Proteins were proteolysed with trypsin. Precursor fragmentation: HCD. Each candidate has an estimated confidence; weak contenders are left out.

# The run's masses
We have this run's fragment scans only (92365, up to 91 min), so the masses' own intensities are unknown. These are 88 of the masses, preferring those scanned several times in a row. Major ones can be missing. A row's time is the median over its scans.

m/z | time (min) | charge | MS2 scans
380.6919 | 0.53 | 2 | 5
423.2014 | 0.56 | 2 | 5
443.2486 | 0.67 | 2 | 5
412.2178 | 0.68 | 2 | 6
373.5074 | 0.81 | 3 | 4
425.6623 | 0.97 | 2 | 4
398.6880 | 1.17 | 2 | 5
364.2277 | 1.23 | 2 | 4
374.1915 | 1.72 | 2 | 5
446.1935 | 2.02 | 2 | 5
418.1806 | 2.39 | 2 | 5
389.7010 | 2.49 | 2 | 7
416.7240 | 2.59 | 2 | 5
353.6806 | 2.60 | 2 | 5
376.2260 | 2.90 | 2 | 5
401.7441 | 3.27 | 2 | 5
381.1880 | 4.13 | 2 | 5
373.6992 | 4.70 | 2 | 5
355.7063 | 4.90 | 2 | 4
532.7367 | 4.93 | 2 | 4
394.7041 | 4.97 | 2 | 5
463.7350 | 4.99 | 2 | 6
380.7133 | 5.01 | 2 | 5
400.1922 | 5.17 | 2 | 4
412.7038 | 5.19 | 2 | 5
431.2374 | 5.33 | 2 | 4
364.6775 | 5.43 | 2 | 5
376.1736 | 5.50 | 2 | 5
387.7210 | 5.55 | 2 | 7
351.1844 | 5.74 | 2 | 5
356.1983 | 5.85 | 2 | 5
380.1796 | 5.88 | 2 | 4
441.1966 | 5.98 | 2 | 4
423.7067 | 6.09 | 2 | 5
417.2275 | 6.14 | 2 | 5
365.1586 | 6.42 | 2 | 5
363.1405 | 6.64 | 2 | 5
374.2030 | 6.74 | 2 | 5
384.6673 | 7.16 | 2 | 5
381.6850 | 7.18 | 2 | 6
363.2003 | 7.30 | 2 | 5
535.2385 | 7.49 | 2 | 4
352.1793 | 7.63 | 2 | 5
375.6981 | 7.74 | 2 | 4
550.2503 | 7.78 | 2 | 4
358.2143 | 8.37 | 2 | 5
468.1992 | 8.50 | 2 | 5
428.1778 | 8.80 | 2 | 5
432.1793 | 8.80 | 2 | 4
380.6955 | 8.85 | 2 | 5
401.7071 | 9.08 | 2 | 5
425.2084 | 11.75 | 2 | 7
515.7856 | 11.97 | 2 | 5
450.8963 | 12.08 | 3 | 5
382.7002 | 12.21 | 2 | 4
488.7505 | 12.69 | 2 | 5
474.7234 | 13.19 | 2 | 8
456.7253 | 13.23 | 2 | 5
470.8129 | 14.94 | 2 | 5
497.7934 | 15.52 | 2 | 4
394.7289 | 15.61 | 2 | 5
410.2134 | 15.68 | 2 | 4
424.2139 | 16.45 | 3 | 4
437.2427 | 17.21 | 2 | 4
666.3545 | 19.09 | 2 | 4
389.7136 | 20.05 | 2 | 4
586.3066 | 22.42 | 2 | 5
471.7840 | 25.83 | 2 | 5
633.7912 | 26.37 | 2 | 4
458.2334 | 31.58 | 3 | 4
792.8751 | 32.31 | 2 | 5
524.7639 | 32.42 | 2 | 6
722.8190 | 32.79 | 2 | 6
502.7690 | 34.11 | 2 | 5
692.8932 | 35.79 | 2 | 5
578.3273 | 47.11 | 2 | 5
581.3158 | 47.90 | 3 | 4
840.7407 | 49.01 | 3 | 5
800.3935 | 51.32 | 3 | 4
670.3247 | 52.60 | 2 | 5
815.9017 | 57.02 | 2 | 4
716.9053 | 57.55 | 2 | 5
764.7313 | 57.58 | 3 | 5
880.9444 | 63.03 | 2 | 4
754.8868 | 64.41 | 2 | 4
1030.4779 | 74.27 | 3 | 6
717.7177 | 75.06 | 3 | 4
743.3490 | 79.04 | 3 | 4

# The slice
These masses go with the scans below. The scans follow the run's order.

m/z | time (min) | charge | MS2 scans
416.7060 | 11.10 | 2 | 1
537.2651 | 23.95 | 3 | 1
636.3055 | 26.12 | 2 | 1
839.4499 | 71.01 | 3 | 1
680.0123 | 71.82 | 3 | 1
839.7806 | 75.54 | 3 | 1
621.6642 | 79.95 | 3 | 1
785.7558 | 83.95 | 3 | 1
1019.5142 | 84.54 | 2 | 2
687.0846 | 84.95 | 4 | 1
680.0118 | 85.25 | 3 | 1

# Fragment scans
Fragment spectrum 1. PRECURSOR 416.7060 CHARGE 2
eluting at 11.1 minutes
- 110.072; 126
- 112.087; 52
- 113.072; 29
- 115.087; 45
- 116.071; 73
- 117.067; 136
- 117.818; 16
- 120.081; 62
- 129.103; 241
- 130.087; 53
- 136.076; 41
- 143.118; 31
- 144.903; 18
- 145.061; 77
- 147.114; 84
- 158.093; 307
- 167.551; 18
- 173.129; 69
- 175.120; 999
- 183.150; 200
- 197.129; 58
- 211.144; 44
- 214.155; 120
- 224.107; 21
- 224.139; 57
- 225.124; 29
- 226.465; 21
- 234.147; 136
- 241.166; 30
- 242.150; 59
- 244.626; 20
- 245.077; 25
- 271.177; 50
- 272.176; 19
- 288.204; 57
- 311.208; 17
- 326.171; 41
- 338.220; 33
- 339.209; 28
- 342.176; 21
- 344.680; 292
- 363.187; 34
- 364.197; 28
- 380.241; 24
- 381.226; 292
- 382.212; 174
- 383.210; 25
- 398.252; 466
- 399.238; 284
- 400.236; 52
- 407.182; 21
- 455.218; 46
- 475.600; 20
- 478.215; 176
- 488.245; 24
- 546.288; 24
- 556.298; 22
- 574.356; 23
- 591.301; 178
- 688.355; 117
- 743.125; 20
First choice: GSPIDESK (confidence 99%)
Annotated peaks: 117.067 = a2, 129.103 = y1-H2O, 130.087 = y1-NH3, 145.061 = b2, 147.114 = y1, 224.107 = b3-H2O, 234.147 = y2, 326.171 = PID internal, 344.680 = y6²⁺, 363.187 = y3, 455.218 = PIDE internal, 478.215 = y4, 591.301 = y5, 688.355 = y6

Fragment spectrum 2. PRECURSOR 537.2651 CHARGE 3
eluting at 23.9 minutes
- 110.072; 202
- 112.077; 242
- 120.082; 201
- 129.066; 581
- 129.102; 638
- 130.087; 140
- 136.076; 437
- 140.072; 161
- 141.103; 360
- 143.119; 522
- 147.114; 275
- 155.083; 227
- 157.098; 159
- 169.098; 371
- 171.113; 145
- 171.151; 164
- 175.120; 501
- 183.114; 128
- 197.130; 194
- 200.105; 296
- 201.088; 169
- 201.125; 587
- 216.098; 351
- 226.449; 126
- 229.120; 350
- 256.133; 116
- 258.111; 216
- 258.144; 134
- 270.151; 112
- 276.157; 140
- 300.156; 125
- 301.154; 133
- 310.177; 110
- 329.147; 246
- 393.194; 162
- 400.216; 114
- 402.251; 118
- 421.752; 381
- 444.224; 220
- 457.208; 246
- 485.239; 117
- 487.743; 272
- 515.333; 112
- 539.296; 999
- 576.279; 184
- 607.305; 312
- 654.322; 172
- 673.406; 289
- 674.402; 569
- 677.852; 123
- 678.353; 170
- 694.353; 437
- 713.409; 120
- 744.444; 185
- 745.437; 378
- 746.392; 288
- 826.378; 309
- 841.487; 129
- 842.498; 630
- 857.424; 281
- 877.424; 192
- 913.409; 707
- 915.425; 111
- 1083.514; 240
First choice: AGAEVVGISGDDPASHK (confidence 99%)
Annotated peaks: 110.072 = Imm-H, 129.066 = b2, 129.102 = y1-H2O, 130.087 = y1-NH3, 147.114 = y1, 200.105 = b3, 256.133 = PAS internal, 258.111 = GAE internal, 258.144 = GIS internal, 270.151 = y5²⁺, 300.156 = AEV internal, 301.154 = a4, 329.147 = b4, 393.194 = PASH internal, 457.208 = y9²⁺, 539.296 = y5, 654.322 = y6, 826.378 = y8, 913.409 = y9, 1083.514 = y11

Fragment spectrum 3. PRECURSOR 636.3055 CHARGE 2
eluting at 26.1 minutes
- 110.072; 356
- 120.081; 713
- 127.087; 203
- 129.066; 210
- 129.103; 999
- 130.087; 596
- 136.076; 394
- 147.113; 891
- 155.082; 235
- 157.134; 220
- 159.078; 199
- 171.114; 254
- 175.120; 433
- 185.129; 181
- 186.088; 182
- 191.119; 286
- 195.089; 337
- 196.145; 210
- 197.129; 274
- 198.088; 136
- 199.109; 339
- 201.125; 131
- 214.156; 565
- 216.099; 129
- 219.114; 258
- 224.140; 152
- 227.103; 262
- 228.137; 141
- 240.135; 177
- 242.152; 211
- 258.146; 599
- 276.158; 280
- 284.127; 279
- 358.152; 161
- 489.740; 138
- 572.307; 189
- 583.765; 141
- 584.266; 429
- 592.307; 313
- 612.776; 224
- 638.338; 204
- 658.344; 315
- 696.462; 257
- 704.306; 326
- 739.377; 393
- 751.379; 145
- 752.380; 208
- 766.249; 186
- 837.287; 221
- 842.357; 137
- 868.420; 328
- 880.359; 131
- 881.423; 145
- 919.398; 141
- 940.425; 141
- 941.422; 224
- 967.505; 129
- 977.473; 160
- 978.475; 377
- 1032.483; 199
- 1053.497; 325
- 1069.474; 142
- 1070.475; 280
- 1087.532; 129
First choice: FAGQEFGTTTGR (confidence 70%); or KAGM(+15.99)EFGTTTGR (confidence 10%)
Different peptides fit this precursor.
Annotated peaks under the best match: 120.081 = Imm-F, 175.120 = y1, 191.119 = a2, 219.114 = b2, 489.740 = y9-H2O²⁺, 592.307 = y6, 739.377 = y7, 868.420 = y8, 978.475 = y9-H2O, 1053.497 = y10

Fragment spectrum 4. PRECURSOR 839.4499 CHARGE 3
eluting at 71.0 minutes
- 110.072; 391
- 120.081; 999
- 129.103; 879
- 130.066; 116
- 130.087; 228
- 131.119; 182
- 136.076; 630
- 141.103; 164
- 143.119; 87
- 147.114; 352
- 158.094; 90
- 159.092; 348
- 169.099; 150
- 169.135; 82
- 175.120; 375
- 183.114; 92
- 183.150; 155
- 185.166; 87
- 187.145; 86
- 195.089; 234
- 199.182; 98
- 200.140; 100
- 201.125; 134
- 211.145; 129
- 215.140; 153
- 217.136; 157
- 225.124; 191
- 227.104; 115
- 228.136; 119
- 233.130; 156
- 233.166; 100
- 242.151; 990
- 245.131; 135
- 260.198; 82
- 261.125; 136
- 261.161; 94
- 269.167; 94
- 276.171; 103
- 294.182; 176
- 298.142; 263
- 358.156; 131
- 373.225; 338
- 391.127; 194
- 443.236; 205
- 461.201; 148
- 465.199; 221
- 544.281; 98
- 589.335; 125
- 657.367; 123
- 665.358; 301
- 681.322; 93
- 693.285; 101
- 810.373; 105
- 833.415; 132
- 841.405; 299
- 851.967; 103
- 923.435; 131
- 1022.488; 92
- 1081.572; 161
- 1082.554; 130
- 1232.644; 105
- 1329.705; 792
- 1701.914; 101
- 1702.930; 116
First choice: IQLPAEYPFKPPSFMLLTPNGR (confidence 90%)
Annotated peaks: 120.081 = Imm-F, 136.076 = Imm-Y, 158.094 = y1-NH3, 175.120 = y1, 225.124 = b2-NH3, 242.151 = b2, 298.142 = PAE internal, 373.225 = PFK internal, 443.236 = y4, 461.201 = PAEY internal, 544.281 = y5, 657.367 = y6, 665.358 = y12²⁺, 1081.572 = y19²⁺, 1232.644 = y11, 1329.705 = y12, 1701.914 = y15, 1702.930 = y15 13C

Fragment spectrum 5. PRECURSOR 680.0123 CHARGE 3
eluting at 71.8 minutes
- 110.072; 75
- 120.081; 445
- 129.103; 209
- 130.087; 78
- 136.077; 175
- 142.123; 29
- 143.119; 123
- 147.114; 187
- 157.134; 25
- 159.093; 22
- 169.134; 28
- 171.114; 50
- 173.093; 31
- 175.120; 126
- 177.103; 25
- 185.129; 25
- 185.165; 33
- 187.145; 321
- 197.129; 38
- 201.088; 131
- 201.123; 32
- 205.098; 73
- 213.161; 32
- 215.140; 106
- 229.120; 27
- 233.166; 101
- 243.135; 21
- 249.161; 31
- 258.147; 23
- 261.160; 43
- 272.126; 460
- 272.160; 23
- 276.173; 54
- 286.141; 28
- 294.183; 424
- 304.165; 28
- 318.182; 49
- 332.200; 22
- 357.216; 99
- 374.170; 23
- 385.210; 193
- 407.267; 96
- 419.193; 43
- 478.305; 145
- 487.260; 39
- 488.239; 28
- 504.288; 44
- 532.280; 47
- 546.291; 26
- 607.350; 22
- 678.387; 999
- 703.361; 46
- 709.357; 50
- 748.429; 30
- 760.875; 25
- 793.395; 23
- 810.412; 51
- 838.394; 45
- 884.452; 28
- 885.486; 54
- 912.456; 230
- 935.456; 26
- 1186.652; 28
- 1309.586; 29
First choice: TLGFVDLLRDDFVEQDR (confidence 90%)
Annotated peaks: 120.081 = Imm-F, 175.120 = y1, 187.145 = a2, 197.129 = b2-H2O, 215.140 = b2, 272.160 = b3, 304.165 = GFV internal, 318.182 = LGF internal, 419.193 = GFVD internal, 703.361 = y11²⁺, 760.875 = y12²⁺, 793.395 = y6, 810.412 = y13²⁺, 912.456 = y15²⁺

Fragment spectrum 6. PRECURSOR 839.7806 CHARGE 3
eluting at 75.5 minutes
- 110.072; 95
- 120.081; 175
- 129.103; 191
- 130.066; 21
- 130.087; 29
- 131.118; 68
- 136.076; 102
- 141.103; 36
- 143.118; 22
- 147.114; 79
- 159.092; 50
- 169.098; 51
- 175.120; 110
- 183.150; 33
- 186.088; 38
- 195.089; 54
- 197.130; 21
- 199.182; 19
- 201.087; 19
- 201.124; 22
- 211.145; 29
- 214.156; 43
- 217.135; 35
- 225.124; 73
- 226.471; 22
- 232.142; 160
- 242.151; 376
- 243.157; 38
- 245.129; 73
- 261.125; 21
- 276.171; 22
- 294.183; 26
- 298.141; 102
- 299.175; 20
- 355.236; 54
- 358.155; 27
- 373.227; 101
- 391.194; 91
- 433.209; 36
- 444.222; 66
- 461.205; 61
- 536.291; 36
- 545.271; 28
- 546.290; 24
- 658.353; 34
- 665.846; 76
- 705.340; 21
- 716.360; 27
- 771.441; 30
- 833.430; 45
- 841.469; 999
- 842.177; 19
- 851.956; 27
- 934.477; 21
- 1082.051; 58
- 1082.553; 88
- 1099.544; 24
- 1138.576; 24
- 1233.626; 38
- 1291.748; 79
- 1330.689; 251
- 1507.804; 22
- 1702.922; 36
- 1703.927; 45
Relative to scan 4, this peptide measures about 0.99 Da heavier. Shared peaks include scan 4's b2 and y1. Shifted by that mass: scan 4's y4 to 444.222, y5 to 545.271, y6 to 658.353, y11 to 1233.626, y12 to 1330.689.
First choice: IQLPAEYPFKPPSFMLLTPN(+0.98)GR (confidence 99%)
Annotated peaks: 120.081 = Imm-F, 136.076 = Imm-Y, 175.120 = y1, 214.156 = a2, 225.124 = b2-NH3, 232.142 = y2, 242.151 = b2, 243.157 = b2 13C, 298.141 = PAE internal, 355.236 = b3, 373.227 = PFK internal, 444.222 = y4, 461.205 = PAEY internal, 536.291 = YPFK internal, 545.271 = y5, 658.353 = y6, 665.846 = y12²⁺, 771.441 = y7, 851.956 = y15²⁺, 1082.051 = y19²⁺, 1082.553 = y19²⁺ 13C, 1233.626 = y11, 1330.689 = y12, 1702.922 = y15, 1703.927 = y15 13C

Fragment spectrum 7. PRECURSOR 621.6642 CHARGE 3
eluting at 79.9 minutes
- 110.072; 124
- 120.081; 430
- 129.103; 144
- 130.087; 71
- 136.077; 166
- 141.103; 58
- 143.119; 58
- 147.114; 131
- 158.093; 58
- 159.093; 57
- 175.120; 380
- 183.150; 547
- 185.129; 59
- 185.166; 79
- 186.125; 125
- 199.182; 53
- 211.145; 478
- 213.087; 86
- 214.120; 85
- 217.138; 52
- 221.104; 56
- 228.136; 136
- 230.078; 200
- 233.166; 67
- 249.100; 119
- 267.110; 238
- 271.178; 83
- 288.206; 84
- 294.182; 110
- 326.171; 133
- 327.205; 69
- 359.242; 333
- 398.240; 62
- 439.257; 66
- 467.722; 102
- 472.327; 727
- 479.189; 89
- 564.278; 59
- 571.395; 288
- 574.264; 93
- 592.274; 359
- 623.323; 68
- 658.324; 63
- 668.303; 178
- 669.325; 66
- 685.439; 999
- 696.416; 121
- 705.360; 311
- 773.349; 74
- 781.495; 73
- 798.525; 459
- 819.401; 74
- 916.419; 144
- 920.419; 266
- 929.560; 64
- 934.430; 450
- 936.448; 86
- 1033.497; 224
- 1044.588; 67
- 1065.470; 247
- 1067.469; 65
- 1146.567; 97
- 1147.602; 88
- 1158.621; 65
First choice: EHPDLINDMLNVLALR (confidence 99%)
Annotated peaks: 110.072 = Imm-H, 158.093 = y1-NH3, 175.120 = y1, 185.129 = LA internal, 186.125 = NV-CO internal, 213.087 = PD internal, 214.120 = NV internal, 228.136 = IN internal, 230.078 = ND internal, 249.100 = b2-H2O, 267.110 = b2, 271.178 = y2-NH3, 288.206 = y2, 326.171 = PDL internal, 327.205 = LNV internal, 359.242 = y3, 398.240 = NVLA internal, 439.257 = PDLI internal, 467.722 = b8²⁺, 472.327 = y4, 479.189 = b4, 564.278 = a5, 571.395 = y5, 574.264 = b5-H2O, 592.274 = b5, 685.439 = y6, 705.360 = b6, 781.495 = y7-NH3, 798.525 = y7, 819.401 = b7, 916.419 = b8-H2O, 929.560 = y8, 934.430 = b8, 1044.588 = y9, 1065.470 = b9

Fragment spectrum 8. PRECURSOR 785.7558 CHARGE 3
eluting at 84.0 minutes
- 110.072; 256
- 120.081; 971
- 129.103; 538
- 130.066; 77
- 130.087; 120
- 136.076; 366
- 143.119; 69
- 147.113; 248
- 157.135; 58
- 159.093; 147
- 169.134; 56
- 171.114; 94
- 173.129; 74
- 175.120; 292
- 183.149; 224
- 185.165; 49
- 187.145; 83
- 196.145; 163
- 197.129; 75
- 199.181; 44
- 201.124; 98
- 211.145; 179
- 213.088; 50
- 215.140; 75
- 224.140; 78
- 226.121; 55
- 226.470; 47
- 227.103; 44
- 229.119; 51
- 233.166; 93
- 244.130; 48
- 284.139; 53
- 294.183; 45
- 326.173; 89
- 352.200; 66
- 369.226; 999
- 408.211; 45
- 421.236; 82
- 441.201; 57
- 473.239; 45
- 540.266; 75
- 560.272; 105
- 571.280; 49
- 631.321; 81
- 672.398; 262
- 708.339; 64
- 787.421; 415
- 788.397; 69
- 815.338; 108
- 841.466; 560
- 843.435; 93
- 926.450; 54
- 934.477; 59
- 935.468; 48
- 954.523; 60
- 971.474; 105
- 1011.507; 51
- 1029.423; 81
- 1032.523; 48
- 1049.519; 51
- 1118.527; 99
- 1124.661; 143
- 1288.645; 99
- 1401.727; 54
First choice: KESTGGPWQFIGLLPLFDPPR (confidence 99%)
Annotated peaks: 120.081 = Imm-F, 143.119 = IG-CO internal, 159.093 = Imm-W, 171.114 = IG internal, 175.120 = y1, 183.149 = LP-CO internal, 211.145 = LP internal, 213.088 = DP internal, 284.139 = PW internal, 352.200 = y3-NH3, 369.226 = y3, 421.236 = y7²⁺, 473.239 = PLFD internal, 560.272 = b6, 631.321 = y5, 841.466 = y7, 971.474 = b9, 1118.527 = b10, 1124.661 = y10, 1288.645 = b12, 1401.727 = b13

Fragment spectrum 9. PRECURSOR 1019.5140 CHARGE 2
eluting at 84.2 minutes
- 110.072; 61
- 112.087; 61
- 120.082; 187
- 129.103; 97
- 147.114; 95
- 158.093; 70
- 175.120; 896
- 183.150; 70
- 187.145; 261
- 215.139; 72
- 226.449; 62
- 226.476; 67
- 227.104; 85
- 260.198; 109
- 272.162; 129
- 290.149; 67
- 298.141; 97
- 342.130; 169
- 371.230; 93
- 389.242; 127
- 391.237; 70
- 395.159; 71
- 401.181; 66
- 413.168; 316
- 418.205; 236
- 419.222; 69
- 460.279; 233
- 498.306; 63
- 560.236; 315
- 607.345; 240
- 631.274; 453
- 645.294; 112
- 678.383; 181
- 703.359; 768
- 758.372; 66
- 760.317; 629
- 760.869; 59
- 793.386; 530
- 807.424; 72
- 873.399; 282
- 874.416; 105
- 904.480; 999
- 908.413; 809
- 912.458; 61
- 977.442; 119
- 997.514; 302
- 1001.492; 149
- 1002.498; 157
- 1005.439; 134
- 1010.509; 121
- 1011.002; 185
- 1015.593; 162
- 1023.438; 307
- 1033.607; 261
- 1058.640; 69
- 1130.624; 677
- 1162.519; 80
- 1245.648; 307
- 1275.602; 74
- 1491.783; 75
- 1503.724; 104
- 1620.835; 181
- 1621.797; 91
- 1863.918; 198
Same neutral mass as scan 5, at another charge, but 12 min later. Shared peaks include that scan's b2, b3, y1, y6, y11²⁺, y12²⁺ and y15²⁺.
First choice: TLGFVDLLRDDFVEQDR (confidence 99%)
Annotated peaks: 112.087 = Imm-R-NH3, 120.082 = Imm-F, 158.093 = y1-NH3, 175.120 = y1, 187.145 = a2, 215.139 = b2, 272.162 = b3, 290.149 = y2, 401.181 = y3-NH3, 418.205 = y3, 498.306 = DLLR internal, 703.359 = y11²⁺, 760.869 = y12²⁺, 793.386 = y6, 908.413 = y7, 912.458 = y15²⁺, 1005.439 = y8-H2O, 1010.509 = parent-H2O²⁺, 1011.002 = parent-NH3²⁺, 1015.593 = b9, 1023.438 = y8, 1130.624 = b10, 1162.519 = y9-NH3, 1245.648 = b11, 1275.602 = y10-NH3, 1491.783 = b13, 1503.724 = y12-NH3, 1620.835 = b14, 1863.918 = b16

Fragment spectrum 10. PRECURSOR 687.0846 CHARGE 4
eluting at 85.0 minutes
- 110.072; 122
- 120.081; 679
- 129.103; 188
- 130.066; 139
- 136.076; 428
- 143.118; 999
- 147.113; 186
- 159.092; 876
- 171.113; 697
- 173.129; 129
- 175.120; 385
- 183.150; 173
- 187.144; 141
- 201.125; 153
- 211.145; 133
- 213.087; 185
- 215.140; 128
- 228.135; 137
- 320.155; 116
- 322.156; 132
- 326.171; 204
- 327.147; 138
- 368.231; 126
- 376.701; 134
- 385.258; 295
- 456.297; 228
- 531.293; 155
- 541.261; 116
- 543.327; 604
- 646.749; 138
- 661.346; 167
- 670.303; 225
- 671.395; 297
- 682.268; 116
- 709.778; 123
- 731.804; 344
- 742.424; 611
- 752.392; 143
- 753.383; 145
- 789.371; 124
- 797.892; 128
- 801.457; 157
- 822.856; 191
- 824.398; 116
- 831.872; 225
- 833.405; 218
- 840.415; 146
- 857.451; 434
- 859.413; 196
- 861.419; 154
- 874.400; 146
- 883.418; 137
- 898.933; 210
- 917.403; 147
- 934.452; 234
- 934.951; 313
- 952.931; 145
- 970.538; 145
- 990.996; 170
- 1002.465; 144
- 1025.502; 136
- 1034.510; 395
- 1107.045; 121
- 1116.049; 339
First choice: VAGTWYSLAMAASDISLLDAQSAPLR and a calcium ion in place of two protons (+37.947 Da), position not fixed by the fragments (confidence 90%)
Annotated peaks: 136.076 = Imm-Y, 143.118 = a2, 159.092 = Imm-W, 171.113 = b2, 173.129 = SL-CO internal, 175.120 = y1, 183.150 = PL-CO internal, 201.125 = SL internal, 211.145 = PL internal, 228.135 = b3, 368.231 = y3-NH3, 385.258 = y3, 456.297 = y4, 543.327 = y5, 742.424 = y7, 797.892 = y15²⁺, 833.405 = y16²⁺, 857.451 = y8, 898.933 = y17²⁺, 934.452 = y18²⁺, 934.951 = y18²⁺ 13C, 970.538 = y9, 990.996 = y19²⁺, 1025.502 = y20-H2O²⁺, 1034.510 = y20²⁺, 1107.045 = y21-H2O²⁺, 1116.049 = y21²⁺

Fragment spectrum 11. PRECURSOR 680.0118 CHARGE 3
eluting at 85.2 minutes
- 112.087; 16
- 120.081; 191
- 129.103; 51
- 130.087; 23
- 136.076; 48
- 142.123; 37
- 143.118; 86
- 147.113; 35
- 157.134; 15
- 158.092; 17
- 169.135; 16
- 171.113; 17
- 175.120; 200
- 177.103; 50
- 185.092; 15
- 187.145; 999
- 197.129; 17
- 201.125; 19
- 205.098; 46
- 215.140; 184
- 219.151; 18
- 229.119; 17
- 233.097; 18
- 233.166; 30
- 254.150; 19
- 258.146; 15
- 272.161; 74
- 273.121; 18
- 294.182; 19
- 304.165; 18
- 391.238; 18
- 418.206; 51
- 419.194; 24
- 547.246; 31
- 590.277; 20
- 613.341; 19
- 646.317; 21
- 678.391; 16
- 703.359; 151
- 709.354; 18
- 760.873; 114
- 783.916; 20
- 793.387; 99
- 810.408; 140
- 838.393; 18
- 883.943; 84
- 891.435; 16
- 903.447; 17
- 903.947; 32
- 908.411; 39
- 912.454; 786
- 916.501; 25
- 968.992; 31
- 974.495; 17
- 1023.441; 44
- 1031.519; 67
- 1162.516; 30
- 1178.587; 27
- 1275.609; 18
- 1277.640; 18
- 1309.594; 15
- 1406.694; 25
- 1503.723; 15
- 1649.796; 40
Same neutral mass as scan 9, in a different charge state. Recurring here: scan 9's y1, y3, y6, y7, y8, y11²⁺, y12²⁺ and y15²⁺.
First choice: TLGFVDLLRDDFVEQDR (confidence 99%)
Annotated peaks: 112.087 = Imm-R-NH3, 120.081 = Imm-F, 143.118 = LG-CO internal, 158.092 = y1-NH3, 171.113 = LG internal, 175.120 = y1, 177.103 = GF-CO internal, 187.145 = a2, 197.129 = b2-H2O, 201.125 = DL-CO internal, 205.098 = GF internal, 215.140 = b2, 229.119 = DL internal, 254.150 = b3-H2O, 272.161 = b3, 273.121 = y2-NH3, 304.165 = GFV internal, 418.206 = y3, 419.194 = GFVD internal, 547.246 = y4, 590.277 = y9²⁺, 646.317 = y5, 703.359 = y11²⁺, 760.873 = y12²⁺, 793.387 = y6, 810.408 = y13²⁺, 883.943 = y14²⁺, 903.447 = y15-H2O²⁺, 903.947 = y15-NH3²⁺, 908.411 = y7, 912.454 = y15²⁺, 968.992 = y16²⁺, 1023.441 = y8, 1162.516 = y9-NH3, 1275.609 = y10-NH3, 1503.723 = y12-NH3

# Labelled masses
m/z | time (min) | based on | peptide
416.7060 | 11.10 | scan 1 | GSPIDESK
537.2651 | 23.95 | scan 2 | AGAEVVGISGDDPASHK
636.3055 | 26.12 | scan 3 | FAGQEFGTTTGR (uncertain)
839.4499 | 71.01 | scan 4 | IQLPAEYPFKPPSFMLLTPNGR
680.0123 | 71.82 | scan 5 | TLGFVDLLRDDFVEQDR
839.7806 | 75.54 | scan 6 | IQLPAEYPFKPPSFMLLTPN(+0.98)GR
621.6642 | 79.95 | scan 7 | EHPDLINDMLNVLALR
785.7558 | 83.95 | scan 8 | KESTGGPWQFIGLLPLFDPPR
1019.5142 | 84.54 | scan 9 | TLGFVDLLRDDFVEQDR
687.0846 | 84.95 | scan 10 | VAGTWYSLAMAASDISLLDAQSAPLR plus a calcium ion in place of two protons (+37.947 Da), site not determined
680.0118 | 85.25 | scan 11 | TLGFVDLLRDDFVEQDR